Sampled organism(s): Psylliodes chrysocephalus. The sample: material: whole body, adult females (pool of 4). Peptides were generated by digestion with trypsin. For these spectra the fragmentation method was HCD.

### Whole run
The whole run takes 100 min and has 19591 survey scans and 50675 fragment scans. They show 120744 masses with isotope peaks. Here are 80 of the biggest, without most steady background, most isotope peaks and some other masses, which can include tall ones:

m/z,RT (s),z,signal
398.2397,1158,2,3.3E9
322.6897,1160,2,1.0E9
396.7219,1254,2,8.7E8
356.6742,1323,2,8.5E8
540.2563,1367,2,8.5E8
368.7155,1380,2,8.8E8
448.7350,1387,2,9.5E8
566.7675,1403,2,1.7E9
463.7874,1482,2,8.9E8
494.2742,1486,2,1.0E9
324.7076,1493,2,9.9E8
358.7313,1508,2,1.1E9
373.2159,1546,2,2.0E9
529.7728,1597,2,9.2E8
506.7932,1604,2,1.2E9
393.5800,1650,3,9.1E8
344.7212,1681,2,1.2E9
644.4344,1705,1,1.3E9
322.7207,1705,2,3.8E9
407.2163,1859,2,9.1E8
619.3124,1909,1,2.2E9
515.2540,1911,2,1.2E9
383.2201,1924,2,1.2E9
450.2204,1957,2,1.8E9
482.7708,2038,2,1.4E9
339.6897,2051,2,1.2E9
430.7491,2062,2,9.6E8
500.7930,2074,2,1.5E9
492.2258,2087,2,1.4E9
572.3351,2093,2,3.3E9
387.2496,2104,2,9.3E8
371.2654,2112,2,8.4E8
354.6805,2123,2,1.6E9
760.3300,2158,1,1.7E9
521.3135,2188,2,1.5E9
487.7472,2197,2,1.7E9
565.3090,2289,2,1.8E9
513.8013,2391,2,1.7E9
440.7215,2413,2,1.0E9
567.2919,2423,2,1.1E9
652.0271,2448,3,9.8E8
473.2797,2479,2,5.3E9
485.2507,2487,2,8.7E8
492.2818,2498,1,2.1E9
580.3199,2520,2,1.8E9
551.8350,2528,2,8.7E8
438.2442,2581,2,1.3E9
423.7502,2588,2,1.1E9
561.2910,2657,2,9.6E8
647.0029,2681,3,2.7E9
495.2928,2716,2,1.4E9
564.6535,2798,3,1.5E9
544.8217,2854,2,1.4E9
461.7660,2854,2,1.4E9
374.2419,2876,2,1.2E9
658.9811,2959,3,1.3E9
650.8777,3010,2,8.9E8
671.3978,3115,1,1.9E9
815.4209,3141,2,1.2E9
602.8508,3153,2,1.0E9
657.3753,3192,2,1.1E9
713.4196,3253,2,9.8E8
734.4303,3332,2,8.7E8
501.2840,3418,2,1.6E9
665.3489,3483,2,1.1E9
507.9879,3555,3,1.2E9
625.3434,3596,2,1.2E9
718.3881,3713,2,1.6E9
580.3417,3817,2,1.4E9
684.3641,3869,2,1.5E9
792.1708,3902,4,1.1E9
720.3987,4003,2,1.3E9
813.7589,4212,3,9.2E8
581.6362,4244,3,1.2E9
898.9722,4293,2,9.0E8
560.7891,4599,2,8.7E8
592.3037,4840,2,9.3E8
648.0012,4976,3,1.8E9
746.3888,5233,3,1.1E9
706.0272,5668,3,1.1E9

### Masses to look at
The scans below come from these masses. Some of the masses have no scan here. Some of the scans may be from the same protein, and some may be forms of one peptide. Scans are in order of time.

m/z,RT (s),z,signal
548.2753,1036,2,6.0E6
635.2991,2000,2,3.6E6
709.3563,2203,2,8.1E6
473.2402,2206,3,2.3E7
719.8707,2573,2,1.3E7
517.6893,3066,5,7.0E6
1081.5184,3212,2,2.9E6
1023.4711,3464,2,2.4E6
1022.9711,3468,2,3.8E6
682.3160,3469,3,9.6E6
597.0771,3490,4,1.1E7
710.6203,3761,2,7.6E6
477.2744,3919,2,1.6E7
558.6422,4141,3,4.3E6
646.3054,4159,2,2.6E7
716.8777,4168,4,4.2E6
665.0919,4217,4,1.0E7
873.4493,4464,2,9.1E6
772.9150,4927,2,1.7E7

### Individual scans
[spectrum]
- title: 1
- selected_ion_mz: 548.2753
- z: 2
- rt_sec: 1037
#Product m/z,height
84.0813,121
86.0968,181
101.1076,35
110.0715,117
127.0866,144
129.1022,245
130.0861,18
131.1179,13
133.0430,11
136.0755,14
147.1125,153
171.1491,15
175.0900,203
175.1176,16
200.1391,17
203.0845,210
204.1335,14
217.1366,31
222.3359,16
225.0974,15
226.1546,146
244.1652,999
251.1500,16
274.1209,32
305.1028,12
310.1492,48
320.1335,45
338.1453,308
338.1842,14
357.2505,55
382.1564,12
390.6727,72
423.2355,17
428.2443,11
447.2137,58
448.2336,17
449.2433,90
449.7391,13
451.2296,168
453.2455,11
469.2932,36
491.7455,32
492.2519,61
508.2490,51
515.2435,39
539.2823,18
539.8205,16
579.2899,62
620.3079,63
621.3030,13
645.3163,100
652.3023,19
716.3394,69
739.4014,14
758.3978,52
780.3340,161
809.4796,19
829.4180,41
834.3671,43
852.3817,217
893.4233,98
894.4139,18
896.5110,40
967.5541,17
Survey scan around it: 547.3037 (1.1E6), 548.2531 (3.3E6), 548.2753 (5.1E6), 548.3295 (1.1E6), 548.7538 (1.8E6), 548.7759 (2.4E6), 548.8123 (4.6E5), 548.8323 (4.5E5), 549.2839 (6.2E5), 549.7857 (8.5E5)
Peak identities: y1 147.1125; y2 244.1652; y7 645.3163; y8 758.3978; y9²⁺ 448.2336; y10²⁺ 491.7455; b3 338.1453; b4 451.2296; b5 508.2490; b6 579.2899; b9 852.3817; y1-H2O 129.1022; y1-NH3 130.0861; y2-H2O 226.1546; b3-H2O 320.1335; b9-H2O 834.3671; a3 310.1492; a4 423.2355; internal-SH 225.0974; internal-HL 251.1500; Imm-K-NH3 84.0813; Imm-L/I 86.0968; Imm-K 101.1076; Imm-H 110.0715
Matches:
* (+42.01)-ASHLGAGTDPK (99%)
Protein: ATPase V1 complex subunit H C-terminal domain-containing protein (PSYICH_LOCUS10619, A0A9P0D3Q9)
Further peaks fit a co-eluting peptide: KASPNLQPLK [z=2] - b2 200.1391; y3 357.2505; y7 809.4796; y8 896.5110; y9 967.5541

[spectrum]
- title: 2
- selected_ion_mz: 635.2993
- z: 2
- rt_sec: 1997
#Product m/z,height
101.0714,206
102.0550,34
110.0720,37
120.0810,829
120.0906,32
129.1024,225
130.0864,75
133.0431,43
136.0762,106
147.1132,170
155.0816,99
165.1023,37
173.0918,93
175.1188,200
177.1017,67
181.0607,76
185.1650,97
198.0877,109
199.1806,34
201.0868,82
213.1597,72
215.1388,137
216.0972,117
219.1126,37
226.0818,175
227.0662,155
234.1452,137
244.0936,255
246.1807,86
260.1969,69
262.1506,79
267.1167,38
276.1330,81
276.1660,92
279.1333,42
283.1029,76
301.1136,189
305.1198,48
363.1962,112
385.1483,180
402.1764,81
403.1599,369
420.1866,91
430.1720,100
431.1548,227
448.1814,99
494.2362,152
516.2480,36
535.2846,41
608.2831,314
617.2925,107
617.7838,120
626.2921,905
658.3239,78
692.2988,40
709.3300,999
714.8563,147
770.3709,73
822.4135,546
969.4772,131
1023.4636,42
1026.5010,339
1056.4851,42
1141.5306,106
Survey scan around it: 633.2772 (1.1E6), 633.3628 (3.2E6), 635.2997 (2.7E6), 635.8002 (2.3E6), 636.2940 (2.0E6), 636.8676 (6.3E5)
Peak identities: y1 175.1188; y2 262.1506; y3 363.1962; y4 494.2362; y5 608.2831; y6 709.3300; y7 822.4135; y8 969.4772; y9 1026.5010; y10 1141.5306; b2 244.0936; b3 301.1136; b4 448.1814; y6-NH3 692.2988; b2-H2O 226.0818; b2-NH3 227.0662; b3-H2O 283.1029; b4-H2O 430.1720; b4-NH3 431.1548; a1 101.0714; a2 216.0972; a4 420.1866; precursor-H2O²⁺ 626.2921; internal-IT 215.1388; Imm-F 120.0810
Matches:
* QDGFITNMTSR (99%)
Protein: ATPase V1 complex subunit H C-terminal domain-containing protein (PSYICH_LOCUS10619, A0A9P0D3Q9)

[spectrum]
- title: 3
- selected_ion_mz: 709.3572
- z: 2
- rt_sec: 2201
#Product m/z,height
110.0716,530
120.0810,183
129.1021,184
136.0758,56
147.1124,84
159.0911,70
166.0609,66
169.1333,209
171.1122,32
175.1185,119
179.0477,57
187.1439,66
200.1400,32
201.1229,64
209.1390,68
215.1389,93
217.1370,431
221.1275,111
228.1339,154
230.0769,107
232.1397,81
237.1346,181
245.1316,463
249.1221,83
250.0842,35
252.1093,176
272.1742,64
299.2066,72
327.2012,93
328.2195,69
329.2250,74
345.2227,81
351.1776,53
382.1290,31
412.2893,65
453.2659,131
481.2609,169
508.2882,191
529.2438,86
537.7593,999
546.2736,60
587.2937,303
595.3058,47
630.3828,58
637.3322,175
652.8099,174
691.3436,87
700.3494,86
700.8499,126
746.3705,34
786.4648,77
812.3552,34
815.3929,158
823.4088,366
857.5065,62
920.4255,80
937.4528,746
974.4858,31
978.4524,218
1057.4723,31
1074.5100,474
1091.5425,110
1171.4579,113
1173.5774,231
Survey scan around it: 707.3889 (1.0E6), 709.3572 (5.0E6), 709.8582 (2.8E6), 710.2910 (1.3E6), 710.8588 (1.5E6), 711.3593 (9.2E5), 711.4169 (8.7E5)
Peak identities: y1 175.1185; y2 232.1397; y3 345.2227; y4 508.2882; y5 637.3322; y6 823.4088; y7 937.4528; y8 1074.5100; y8²⁺ 537.7593; y9 1173.5774; y9²⁺ 587.2937; y10²⁺ 652.8099; b2 245.1316; b4 481.2609; b5 595.3058; y7-NH3 920.4255; y8-NH3 1057.4723; y8-NH3²⁺ 529.2438; a2 217.1370; a4 453.2659; precursor-H2O²⁺ 700.3494; precursor-NH3²⁺ 700.8499; internal-LG 171.1122; internal-VH-CO 209.1390; internal-VH 237.1346; internal-HN 252.1093; internal-VHN 351.1776; Imm-H 110.0716; Imm-Y 136.0758; Imm-W 159.0911
Matches:
* LMVHNWEYLGR (99%)
Protein: ATPase V1 complex subunit H C-terminal domain-containing protein (PSYICH_LOCUS10619, A0A9P0D3Q9)

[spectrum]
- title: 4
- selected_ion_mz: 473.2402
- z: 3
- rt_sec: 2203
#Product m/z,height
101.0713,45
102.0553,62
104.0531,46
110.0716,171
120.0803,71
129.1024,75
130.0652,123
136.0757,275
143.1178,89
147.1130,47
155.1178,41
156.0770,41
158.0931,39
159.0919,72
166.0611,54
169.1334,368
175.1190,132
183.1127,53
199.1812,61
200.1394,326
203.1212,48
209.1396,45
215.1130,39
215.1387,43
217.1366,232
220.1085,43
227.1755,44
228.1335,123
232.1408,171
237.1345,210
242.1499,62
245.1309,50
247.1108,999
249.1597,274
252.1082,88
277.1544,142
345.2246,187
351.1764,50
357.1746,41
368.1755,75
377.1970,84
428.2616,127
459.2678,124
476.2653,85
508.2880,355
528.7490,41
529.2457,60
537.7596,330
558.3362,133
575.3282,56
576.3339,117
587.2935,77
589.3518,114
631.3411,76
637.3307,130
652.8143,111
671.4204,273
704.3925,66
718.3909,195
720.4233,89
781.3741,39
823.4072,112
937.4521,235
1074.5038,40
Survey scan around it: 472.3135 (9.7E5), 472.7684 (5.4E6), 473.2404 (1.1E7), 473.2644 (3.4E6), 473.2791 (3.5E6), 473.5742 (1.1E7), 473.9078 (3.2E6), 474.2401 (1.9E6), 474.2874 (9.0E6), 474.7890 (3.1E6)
The same neutral mass as scan 3, at another charge and at about the same time. Shared peaks include scan 3's y4, y5, y6, y7, y8, y8²⁺, y9²⁺ and y10²⁺.
Peak identities: y1 175.1190; y2 232.1408; y3 345.2246; y4 508.2880; y5 637.3307; y6 823.4072; y7 937.4521; y8 1074.5038; y8²⁺ 537.7596; y9²⁺ 587.2935; y10²⁺ 652.8143; b2 245.1309; b6 781.3741; y1-NH3 158.0931; y2-NH3 215.1130; y8-H2O²⁺ 528.7490; y8-NH3²⁺ 529.2457; a2 217.1366; internal-VHN 351.1764; internal-MVH 368.1755; Imm-E 102.0553; Imm-M 104.0531; Imm-H 110.0716; Imm-Y 136.0757; Imm-W 159.0919
Matches:
* LMVHNWEYLGR (99%)
Protein: ATPase V1 complex subunit H C-terminal domain-containing protein (PSYICH_LOCUS10619, A0A9P0D3Q9)
Further peaks fit a co-eluting peptide: NLEIAVMR [z=2] - b2 228.1335; b3 357.1746; y4 476.2653; y5 589.3518; y6 718.3909

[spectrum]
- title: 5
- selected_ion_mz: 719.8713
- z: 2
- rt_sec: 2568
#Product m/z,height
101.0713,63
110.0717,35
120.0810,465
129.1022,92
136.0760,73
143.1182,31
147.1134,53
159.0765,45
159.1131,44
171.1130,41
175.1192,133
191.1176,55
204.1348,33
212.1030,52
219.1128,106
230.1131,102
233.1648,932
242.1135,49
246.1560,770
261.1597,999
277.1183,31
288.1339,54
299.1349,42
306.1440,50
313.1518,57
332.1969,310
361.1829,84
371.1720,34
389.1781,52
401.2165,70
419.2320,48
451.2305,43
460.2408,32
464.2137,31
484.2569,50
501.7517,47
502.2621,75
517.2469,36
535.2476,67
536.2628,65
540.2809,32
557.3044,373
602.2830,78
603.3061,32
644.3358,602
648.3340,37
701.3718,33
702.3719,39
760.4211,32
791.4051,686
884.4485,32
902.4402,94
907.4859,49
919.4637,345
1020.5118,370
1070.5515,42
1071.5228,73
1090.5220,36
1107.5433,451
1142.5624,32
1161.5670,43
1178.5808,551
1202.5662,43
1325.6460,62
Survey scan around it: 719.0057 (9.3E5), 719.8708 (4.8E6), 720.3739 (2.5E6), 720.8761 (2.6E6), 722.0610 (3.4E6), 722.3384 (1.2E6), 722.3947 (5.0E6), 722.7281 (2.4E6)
Peak identities: y1 175.1192; y2 246.1560; y3 361.1829; y5 557.3044; y6 644.3358; y7 791.4051; y8 919.4637; y9 1020.5118; y10 1107.5433; y11 1178.5808; y12 1325.6460; b2 261.1597; b3 332.1969; b4 419.2320; b6 648.3340; y5-NH3 540.2809; y8-NH3 902.4402; y8-H2O²⁺ 451.2305; y9-H2O²⁺ 501.7517; y10-NH3 1090.5220; b4-H2O 401.2165; b5-H2O 502.2621; a2 233.1648; internal-AS 159.0765; internal-FA-CO 191.1176; internal-TQ-H2O 212.1030; internal-FA 219.1128; internal-TQ 230.1131; internal-FAS-H2O 288.1339; internal-FAS 306.1440; internal-STQF 464.2137; Imm-Q 101.0713; Imm-F 120.0810
Matches:
* IFASTQFSPVDAR (99%)
Protein: Aminopeptidase N (PSYICH_LOCUS12942, A0A9P0GJL7)

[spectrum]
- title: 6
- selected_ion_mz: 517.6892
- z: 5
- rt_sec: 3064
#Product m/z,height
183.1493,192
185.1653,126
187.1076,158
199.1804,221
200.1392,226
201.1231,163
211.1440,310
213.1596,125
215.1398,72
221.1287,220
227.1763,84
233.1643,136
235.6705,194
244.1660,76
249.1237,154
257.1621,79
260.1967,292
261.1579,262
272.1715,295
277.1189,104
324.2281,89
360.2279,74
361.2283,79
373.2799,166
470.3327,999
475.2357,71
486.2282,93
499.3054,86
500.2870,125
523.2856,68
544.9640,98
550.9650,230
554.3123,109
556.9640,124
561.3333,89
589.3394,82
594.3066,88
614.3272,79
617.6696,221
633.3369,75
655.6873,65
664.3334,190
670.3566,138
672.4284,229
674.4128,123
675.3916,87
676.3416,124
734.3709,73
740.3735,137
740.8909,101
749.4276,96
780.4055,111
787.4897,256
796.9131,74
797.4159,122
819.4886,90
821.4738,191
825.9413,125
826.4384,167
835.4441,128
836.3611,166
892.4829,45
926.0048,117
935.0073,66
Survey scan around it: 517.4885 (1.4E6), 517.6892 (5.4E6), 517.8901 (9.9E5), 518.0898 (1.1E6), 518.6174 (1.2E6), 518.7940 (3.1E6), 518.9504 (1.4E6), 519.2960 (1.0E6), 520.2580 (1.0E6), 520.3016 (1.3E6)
Peak identities: y2 260.1967; y3 373.2799; y4 470.3327; y4²⁺ 235.6705; b2 200.1392; b5 589.3394; b12²⁺ 675.3916; b14³⁺ 523.2856; b15³⁺ 556.9640; b17²⁺ 935.0073; y9-NH3²⁺ 500.2870; b15-H2O²⁺ 825.9413; b15-NH3²⁺ 826.4384; b17-H2O²⁺ 926.0048; internal-PLL 324.2281
Matches:
* AKFEIILGRPSHMSTLSNMPLLK picked at isotope +1 (90%)
Protein: Aminopeptidase N (PSYICH_LOCUS12942, A0A9P0GJL7)

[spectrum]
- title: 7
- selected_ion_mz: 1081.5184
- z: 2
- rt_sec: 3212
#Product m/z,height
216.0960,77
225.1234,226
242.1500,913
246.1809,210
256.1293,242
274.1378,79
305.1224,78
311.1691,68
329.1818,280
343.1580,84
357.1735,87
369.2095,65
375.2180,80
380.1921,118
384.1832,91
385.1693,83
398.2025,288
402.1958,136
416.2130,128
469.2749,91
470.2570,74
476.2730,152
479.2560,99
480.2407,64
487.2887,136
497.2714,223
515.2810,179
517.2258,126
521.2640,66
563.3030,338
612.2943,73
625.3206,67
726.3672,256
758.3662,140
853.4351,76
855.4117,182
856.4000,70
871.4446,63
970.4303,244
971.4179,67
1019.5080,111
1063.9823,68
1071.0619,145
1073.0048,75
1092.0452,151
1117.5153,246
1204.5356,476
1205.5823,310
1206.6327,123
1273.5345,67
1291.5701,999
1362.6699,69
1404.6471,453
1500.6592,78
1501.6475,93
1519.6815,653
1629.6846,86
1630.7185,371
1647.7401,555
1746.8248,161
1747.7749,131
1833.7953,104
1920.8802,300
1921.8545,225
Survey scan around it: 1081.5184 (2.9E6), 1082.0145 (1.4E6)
Peak identities: y2 246.1809; y3 375.2180; y4 476.2730; y5 563.3030; y6 726.3672; y7 855.4117; y8 970.4303; y9 1117.5153; y10 1204.5356; y11 1291.5701; y12 1404.6471; y13 1519.6815; y14 1647.7401; y15 1746.8248; y17 1920.8802; b2 242.1500; b3 329.1818; b4 416.2130; b5 515.2810; b7 758.3662; b8 871.4446; y14-NH3 1630.7185; b2-NH3 225.1234; b3-H2O 311.1691; b4-H2O 398.2025; b5-H2O 497.2714; b8-H2O 853.4351; a5 487.2887; precursor-NH3²⁺ 1073.0048; internal-QS 216.0960; internal-SSV-H2O 256.1293; internal-SSV 274.1378; internal-QSSV 402.1958
Matches:
* LQSSVQDLSSFDEYSTEVK (90%)
Protein: ATPase V1 complex subunit H C-terminal domain-containing protein (PSYICH_LOCUS10619, A0A9P0D3Q9)

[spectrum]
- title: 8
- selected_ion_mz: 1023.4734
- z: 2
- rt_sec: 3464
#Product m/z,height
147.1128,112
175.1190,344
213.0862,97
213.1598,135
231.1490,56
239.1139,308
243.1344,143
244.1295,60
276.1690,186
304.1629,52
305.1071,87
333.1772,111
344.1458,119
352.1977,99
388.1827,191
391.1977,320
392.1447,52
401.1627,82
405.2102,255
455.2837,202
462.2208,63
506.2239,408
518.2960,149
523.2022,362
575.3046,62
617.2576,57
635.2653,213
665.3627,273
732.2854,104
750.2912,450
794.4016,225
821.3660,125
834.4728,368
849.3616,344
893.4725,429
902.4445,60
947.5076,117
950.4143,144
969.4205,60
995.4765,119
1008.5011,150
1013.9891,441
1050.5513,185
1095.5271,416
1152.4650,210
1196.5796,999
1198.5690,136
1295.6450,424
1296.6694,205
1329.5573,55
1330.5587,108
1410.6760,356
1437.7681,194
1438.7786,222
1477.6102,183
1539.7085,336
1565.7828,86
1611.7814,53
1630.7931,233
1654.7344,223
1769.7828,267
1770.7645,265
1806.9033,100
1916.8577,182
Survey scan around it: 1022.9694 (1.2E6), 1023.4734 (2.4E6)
Peak identities: y1 175.1190; y2 304.1629; y3 405.2102; y4 518.2960; y5 665.3627; y6 794.4016; y7 893.4725; y8 1008.5011; y9 1095.5271; y10 1196.5796; y11 1295.6450; y12 1410.6760; y13 1539.7085; y14 1654.7344; y15 1769.7828; y16 1916.8577; b2 276.1690; b3 391.1977; b4 506.2239; b5 635.2653; b6 750.2912; b7 849.3616; b8 950.4143; b10 1152.4650; y3-NH3 388.1827; b5-H2O 617.2576; b6-H2O 732.2854; a7 821.3660; internal-EDV 344.1458
Matches:
* KFDDEDVTSDVEFLTER picked at isotope +1 (99%)
Protein: ATPase V1 complex subunit H C-terminal domain-containing protein (PSYICH_LOCUS10619, A0A9P0D3Q9)

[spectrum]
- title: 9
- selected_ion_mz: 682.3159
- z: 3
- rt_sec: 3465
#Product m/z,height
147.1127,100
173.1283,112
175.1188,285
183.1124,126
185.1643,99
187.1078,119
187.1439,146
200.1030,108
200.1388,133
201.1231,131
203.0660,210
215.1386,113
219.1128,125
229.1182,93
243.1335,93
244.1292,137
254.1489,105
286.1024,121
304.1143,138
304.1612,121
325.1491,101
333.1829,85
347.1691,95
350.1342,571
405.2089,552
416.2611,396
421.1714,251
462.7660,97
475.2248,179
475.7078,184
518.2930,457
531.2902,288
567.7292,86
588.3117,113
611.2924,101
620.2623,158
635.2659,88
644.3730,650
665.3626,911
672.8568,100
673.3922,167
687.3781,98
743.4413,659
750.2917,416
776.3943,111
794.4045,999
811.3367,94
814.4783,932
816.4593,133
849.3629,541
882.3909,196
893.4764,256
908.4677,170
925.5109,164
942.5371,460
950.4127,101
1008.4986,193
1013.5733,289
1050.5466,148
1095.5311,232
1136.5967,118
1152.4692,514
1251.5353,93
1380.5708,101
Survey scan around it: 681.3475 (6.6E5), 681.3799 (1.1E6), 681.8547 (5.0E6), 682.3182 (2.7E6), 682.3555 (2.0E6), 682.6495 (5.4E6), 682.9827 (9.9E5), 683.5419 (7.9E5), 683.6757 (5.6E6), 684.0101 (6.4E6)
Peak identities: y1 175.1188; y2 304.1612; y3 405.2089; y4 518.2930; y5 665.3626; y5²⁺ 333.1829; y6 794.4045; y7 893.4764; y8 1008.4986; y9 1095.5311; b5 635.2659; b6 750.2917; b7 849.3629; b8 950.4127; b8²⁺ 475.7078; b10 1152.4692; b11 1251.5353; b12 1380.5708; y6-H2O 776.3943; b10-H2O²⁺ 567.7292; internal-VT-CO 173.1283; internal-VT-H2O 183.1124; internal-LT-CO 187.1439; internal-VT 201.1231; internal-LT 215.1386; internal-VE 229.1182; internal-TSD-H2O 286.1024; internal-TSD 304.1143
Matches:
* KFDDEDVTSDVEFLTER (99%)
Protein: ATPase V1 complex subunit H C-terminal domain-containing protein (PSYICH_LOCUS10619, A0A9P0D3Q9)
Further peaks fit a co-eluting peptide: SDFAQAVIDAGIR [z=2] - b2 203.0660; b3 350.1342; y4 416.2611; b4 421.1714; y5 531.2902; b6 620.2623; y6 644.3730; y7 743.4413; y8 814.4783; y9 942.5371; y10 1013.5733

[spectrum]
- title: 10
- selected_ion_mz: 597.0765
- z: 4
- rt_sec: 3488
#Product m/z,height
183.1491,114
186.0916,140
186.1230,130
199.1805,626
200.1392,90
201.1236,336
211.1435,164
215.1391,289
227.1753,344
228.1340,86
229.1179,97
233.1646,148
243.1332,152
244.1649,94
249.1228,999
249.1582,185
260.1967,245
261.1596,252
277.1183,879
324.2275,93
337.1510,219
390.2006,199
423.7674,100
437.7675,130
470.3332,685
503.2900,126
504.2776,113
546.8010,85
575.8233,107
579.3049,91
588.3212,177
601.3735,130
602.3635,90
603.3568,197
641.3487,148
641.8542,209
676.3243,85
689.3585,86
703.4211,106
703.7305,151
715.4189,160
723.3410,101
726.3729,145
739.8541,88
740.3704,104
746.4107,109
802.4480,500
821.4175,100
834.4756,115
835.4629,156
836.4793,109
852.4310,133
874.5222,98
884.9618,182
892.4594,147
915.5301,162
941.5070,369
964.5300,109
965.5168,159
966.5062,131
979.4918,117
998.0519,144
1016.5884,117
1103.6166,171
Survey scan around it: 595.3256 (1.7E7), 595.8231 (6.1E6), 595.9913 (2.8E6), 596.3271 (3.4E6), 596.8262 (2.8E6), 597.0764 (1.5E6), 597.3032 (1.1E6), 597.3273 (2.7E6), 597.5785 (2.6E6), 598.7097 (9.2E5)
Peak identities: y2 260.1967; y4 470.3332; y5 601.3735; y6 715.4189; y7 802.4480; y8 915.5301; y9 1016.5884; y10 1103.6166; y16²⁺ 884.9618; y17²⁺ 941.5070; y18²⁺ 998.0519; y20³⁺ 746.4107; b2 277.1183; b3 390.2006; b4 503.2900; b10²⁺ 575.8233; b11²⁺ 641.3487; b16²⁺ 892.4594; b13-H2O²⁺ 726.3729; a2 249.1228; internal-PL-CO 183.1491; internal-II-CO 199.1805; internal-LS 201.1236; internal-PL 211.1435; internal-TL 215.1391; internal-II 227.1753; internal-EI 243.1332; internal-PLL 324.2275; b11²⁺ iso1 641.8542
Matches:
* FEIILGRPSHMSTLSNMPLLK picked at isotope +1 (99%)
Protein: Aminopeptidase N (PSYICH_LOCUS12942, A0A9P0GJL7)

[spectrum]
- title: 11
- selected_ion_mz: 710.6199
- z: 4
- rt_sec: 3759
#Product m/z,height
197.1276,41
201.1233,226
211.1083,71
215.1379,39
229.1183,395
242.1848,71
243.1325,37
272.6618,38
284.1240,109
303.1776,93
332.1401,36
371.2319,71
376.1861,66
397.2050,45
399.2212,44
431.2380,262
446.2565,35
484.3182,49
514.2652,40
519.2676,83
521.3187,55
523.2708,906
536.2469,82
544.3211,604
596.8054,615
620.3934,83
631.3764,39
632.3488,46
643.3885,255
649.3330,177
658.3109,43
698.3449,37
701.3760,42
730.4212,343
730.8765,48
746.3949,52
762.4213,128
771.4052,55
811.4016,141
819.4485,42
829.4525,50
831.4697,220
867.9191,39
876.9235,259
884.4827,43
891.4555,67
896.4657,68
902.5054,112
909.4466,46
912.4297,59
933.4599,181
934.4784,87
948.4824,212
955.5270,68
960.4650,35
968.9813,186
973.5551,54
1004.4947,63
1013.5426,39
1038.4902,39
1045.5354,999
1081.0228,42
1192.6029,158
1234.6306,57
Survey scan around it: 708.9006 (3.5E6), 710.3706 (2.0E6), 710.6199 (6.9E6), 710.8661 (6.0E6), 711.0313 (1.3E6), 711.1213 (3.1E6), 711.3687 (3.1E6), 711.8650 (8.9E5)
Peak identities: y2 303.1776; y3 431.2380; y4 544.3211; y4²⁺ 272.6618; y5 643.3885; y6 730.4212; y7 831.4697; y8 902.5054; y9 973.5551; y16²⁺ 896.4657; y22²⁺ 1234.6306; b2 242.1848; b3 371.2319; b4 484.3182; b5 631.3764; b7 819.4485; b14²⁺ 811.4016; b15²⁺ 876.9235; b16²⁺ 933.4599; b17²⁺ 968.9813; b18²⁺ 1004.4947; y8-H2O 884.4827; y9-H2O 955.5270; b15-H2O²⁺ 867.9191; b17-NH3²⁺ 960.4650
Matches:
* IKEIFTSLDDDKTDMLAATSVLQQR picked at isotope +1 (99%)
Protein: ATPase V1 complex subunit H C-terminal domain-containing protein (PSYICH_LOCUS10619, A0A9P0D3Q9)

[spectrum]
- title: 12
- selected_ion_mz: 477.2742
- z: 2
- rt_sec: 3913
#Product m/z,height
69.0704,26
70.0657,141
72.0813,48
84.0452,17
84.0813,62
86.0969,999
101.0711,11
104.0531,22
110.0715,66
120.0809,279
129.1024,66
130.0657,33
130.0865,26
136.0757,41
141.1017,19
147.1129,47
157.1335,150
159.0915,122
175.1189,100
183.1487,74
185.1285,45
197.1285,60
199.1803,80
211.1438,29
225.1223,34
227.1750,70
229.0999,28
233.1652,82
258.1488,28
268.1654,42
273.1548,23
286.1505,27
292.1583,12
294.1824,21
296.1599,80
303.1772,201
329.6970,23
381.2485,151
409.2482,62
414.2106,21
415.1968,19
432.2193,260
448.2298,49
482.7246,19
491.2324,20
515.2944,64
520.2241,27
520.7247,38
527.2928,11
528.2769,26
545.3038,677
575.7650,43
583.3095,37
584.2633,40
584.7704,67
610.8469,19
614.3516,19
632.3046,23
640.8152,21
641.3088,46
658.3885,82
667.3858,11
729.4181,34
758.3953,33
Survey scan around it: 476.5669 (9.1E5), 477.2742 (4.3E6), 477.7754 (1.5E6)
Peak identities: y1 175.1189; y2 303.1772; y3 432.2193; y4 545.3038; y4²⁺ 273.1548; y5 658.3885; y5²⁺ 329.6970; y6 729.4181; b2 225.1223; b3 296.1599; b4 409.2482; y2-NH3 286.1505; y3-H2O 414.2106; y3-NH3 415.1968; y4-H2O 527.2928; y4-NH3 528.2769; a1 84.0452; a2 197.1285; a3 268.1654; a4 381.2485; internal-LA-CO 157.1335; internal-LA 185.1285; internal-IL-CO 199.1803; internal-IL 227.1750; Imm-L/I 86.0969; Imm-Q 101.0711
Matches:
* (-17.03)-QLAILEQR (99%)
Protein: ATPase V1 complex subunit H C-terminal domain-containing protein (PSYICH_LOCUS10619, A0A9P0D3Q9)

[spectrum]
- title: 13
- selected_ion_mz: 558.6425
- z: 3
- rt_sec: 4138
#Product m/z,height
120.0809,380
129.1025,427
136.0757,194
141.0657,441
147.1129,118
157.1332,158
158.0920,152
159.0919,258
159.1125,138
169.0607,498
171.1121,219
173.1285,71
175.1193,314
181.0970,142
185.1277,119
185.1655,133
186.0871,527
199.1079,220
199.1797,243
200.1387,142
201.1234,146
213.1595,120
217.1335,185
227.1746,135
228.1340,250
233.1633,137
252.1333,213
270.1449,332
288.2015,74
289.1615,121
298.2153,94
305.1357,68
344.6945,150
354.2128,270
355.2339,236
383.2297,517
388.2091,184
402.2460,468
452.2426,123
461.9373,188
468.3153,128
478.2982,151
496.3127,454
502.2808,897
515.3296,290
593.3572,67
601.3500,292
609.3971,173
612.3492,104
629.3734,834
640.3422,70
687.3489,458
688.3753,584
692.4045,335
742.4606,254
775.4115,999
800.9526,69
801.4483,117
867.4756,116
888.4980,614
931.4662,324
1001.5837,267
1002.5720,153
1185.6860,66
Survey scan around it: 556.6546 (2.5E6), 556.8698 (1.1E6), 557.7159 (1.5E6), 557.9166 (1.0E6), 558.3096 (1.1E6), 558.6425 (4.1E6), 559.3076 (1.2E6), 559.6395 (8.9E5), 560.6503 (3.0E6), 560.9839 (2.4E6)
Peak identities: y1 175.1193; y2 289.1615; y3 402.2460; y4 515.3296; y5 629.3734; y6 742.4606; b6 687.3489; b8 931.4662; y1-NH3 158.0920; y5-NH3 612.3492; Imm-F 120.0809; Imm-W 159.0919
Matches:
* KESVWGPFLNLLNR picked at isotope +1 (99%)
Protein: ATPase V1 complex subunit H C-terminal domain-containing protein (PSYICH_LOCUS10619, A0A9P0D3Q9)

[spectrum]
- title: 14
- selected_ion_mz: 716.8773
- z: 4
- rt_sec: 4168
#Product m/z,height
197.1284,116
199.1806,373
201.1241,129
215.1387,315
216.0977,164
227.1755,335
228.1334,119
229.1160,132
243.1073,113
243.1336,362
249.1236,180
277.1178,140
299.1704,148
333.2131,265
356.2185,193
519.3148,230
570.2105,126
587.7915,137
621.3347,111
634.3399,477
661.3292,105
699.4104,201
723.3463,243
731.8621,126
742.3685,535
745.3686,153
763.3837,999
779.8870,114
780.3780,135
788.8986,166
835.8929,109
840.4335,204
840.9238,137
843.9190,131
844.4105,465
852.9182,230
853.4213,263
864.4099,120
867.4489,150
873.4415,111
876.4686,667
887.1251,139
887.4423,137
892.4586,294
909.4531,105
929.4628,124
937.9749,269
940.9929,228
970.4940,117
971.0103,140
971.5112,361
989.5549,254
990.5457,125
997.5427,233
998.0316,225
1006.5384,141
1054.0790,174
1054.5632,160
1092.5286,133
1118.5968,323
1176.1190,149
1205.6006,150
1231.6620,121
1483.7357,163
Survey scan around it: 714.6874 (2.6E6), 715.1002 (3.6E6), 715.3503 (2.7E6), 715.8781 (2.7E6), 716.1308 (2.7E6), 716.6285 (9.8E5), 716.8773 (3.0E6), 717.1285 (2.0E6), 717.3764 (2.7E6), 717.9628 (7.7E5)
Peak identities: y3 333.2131; y5 519.3148; y6 634.3399; y7 763.3837; y8 876.4686; y9 989.5549; y10 1118.5968; y11 1231.6620; y15²⁺ 867.4489; y16²⁺ 940.9929; y17²⁺ 997.5427; y18²⁺ 1054.0790; b3 299.1704; b15²⁺ 873.4415; b16²⁺ 937.9749; y7-H2O 745.3686; b16-NH3²⁺ 929.4628; internal-EII 356.2185
Matches:
* AVQNTNEIIFHLHDIEILEDSVSVK picked at isotope +1 (99%)
Protein: Aminopeptidase N (PSYICH_LOCUS12942, A0A9P0GJL7)

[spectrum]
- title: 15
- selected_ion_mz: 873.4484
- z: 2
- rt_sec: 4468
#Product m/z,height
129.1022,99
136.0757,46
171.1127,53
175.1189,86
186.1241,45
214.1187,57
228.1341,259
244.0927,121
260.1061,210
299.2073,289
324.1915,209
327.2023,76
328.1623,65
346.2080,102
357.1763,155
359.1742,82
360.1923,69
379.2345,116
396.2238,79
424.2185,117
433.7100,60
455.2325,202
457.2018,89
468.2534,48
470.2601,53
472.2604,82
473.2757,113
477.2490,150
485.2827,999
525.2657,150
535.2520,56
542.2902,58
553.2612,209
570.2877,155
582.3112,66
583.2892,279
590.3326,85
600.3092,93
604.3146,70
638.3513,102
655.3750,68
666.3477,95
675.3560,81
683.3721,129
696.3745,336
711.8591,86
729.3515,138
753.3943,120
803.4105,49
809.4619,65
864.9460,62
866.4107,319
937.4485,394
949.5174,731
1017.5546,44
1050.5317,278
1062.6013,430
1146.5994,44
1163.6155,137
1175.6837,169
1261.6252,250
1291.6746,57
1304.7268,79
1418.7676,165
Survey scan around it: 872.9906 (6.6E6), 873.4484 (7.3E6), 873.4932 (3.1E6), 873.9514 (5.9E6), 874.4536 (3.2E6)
Peak identities: y1 175.1189; y4 485.2827; y5 600.3092; y6 729.3515; y7 866.4107; y7²⁺ 433.7100; y8 937.4485; y9 1050.5317; y10 1163.6155; y10²⁺ 582.3112; y11 1291.6746; y12²⁺ 711.8591; b3 324.1915; b4 455.2325; b5 583.2892; b6 696.3745; b7 809.4619; b9 1017.5546; b10 1146.5994; b11 1261.6252; y4-NH3 468.2534; precursor-NH3²⁺ 864.9460; internal-NV-CO 186.1241; internal-NV 214.1187; internal-MQ 260.1061; internal-VMQ 359.1742; internal-LVMQ 472.2604
Matches:
* (-17.03)-QLVMQLLAHEDPNVR (90%)
Protein: ATPase V1 complex subunit H C-terminal domain-containing protein (PSYICH_LOCUS10619, A0A9P0D3Q9)
Further peaks fit a co-eluting peptide: IGGVNEILPVYLMAQK [z=2] - b2 171.1127; b3 228.1341; b4 327.2023; y3 346.2080; y4 477.2490; b6 570.2877; y5 590.3326; b7 683.3721; y6 753.3943; y8 949.5174; y9 1062.6013; y10 1175.6837; y11 1304.7268; y12 1418.7676

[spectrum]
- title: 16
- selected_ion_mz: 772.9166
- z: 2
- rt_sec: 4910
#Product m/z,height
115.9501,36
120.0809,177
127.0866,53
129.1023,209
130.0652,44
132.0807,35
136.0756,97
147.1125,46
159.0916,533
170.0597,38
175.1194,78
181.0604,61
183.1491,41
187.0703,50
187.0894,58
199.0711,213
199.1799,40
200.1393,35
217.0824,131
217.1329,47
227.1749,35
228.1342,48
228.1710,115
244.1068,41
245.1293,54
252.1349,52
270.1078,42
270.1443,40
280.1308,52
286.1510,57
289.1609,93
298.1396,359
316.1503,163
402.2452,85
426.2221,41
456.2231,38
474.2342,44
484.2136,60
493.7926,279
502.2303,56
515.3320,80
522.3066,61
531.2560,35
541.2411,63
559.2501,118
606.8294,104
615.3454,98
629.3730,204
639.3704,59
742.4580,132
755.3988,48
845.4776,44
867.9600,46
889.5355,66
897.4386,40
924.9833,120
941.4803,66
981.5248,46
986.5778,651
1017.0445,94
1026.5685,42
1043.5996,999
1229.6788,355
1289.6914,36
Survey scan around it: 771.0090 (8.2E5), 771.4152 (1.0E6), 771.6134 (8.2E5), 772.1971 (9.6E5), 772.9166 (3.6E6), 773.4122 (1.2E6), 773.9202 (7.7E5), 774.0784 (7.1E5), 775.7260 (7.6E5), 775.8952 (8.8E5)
Peak identities: y1 175.1194; y2 289.1609; y3 402.2452; y4 515.3320; y5 629.3730; y6 742.4580; y7 889.5355; y8 986.5778; y8²⁺ 493.7926; y9 1043.5996; y9²⁺ 522.3066; y10 1229.6788; y10²⁺ 615.3454; b2 217.0824; b3 316.1503; b4 502.2303; b5 559.2501; y9-NH3 1026.5685; y10-NH3²⁺ 606.8294; b2-H2O 199.0711; b3-H2O 298.1396; b4-H2O 484.2136; b5-H2O 541.2411; a4 474.2342; a5 531.2560; internal-LL-CO 199.1799; internal-LN-CO 200.1393; internal-PF-CO 217.1329; internal-LL 227.1749; internal-LN 228.1342; internal-WG 244.1068; internal-PF 245.1293; Imm-F 120.0809; Imm-W 159.0916
Matches:
* ESVWGPFLNLLNR (99%)
Protein: ATPase V1 complex subunit H C-terminal domain-containing protein (PSYICH_LOCUS10619, A0A9P0D3Q9)

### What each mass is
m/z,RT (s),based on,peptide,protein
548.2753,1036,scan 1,(+42.01)-ASHLGAGTDPK,ATPase V1 complex subunit H C-terminal domain-containing protein (A0A9P0D3Q9)
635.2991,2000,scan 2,QDGFITNMTSR,ATPase V1 complex subunit H C-terminal domain-containing protein (A0A9P0D3Q9)
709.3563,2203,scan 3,LMVHNWEYLGR,ATPase V1 complex subunit H C-terminal domain-containing protein (A0A9P0D3Q9)
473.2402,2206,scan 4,LMVHNWEYLGR,ATPase V1 complex subunit H C-terminal domain-containing protein (A0A9P0D3Q9)
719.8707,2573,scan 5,IFASTQFSPVDAR,Aminopeptidase N (A0A9P0GJL7)
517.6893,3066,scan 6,AKFEIILGRPSHMSTLSNMPLLK picked at isotope +1,Aminopeptidase N (A0A9P0GJL7)
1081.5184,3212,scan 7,LQSSVQDLSSFDEYSTEVK,ATPase V1 complex subunit H C-terminal domain-containing protein (A0A9P0D3Q9)
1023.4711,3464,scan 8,KFDDEDVTSDVEFLTER picked at isotope +1,ATPase V1 complex subunit H C-terminal domain-containing protein (A0A9P0D3Q9)
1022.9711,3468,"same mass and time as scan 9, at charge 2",KFDDEDVTSDVEFLTER,ATPase V1 complex subunit H C-terminal domain-containing protein (A0A9P0D3Q9)
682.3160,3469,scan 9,KFDDEDVTSDVEFLTER,ATPase V1 complex subunit H C-terminal domain-containing protein (A0A9P0D3Q9)
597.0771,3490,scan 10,FEIILGRPSHMSTLSNMPLLK picked at isotope +1,Aminopeptidase N (A0A9P0GJL7)
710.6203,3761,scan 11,IKEIFTSLDDDKTDMLAATSVLQQR picked at isotope +1,ATPase V1 complex subunit H C-terminal domain-containing protein (A0A9P0D3Q9)
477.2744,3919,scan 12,(-17.03)-QLAILEQR,ATPase V1 complex subunit H C-terminal domain-containing protein (A0A9P0D3Q9)
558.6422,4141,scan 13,KESVWGPFLNLLNR picked at isotope +1,ATPase V1 complex subunit H C-terminal domain-containing protein (A0A9P0D3Q9)
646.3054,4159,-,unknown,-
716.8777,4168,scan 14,AVQNTNEIIFHLHDIEILEDSVSVK picked at isotope +1,Aminopeptidase N (A0A9P0GJL7)
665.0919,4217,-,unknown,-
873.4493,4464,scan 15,(-17.03)-QLVMQLLAHEDPNVR,ATPase V1 complex subunit H C-terminal domain-containing protein (A0A9P0D3Q9)
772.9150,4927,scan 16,ESVWGPFLNLLNR,ATPase V1 complex subunit H C-terminal domain-containing protein (A0A9P0D3Q9)

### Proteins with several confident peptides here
- Scans 1, 2, 3, 4, 7, 8, 9, 11, 12, 13, 15 and 16: 10 peptides of ATPase V1 complex subunit H C-terminal domain-containing protein (PSYICH_LOCUS10619, A0A9P0D3Q9). These scans cover residues 2-37, 133-157, 350-393, 467-481 and 491-501 of its 524 residues.
- Scans 5, 6, 10 and 14: 4 peptides of Aminopeptidase N (PSYICH_LOCUS12942, A0A9P0GJL7). These scans cover residues 153-177, 244-256 and 269-291 of its 1042 residues.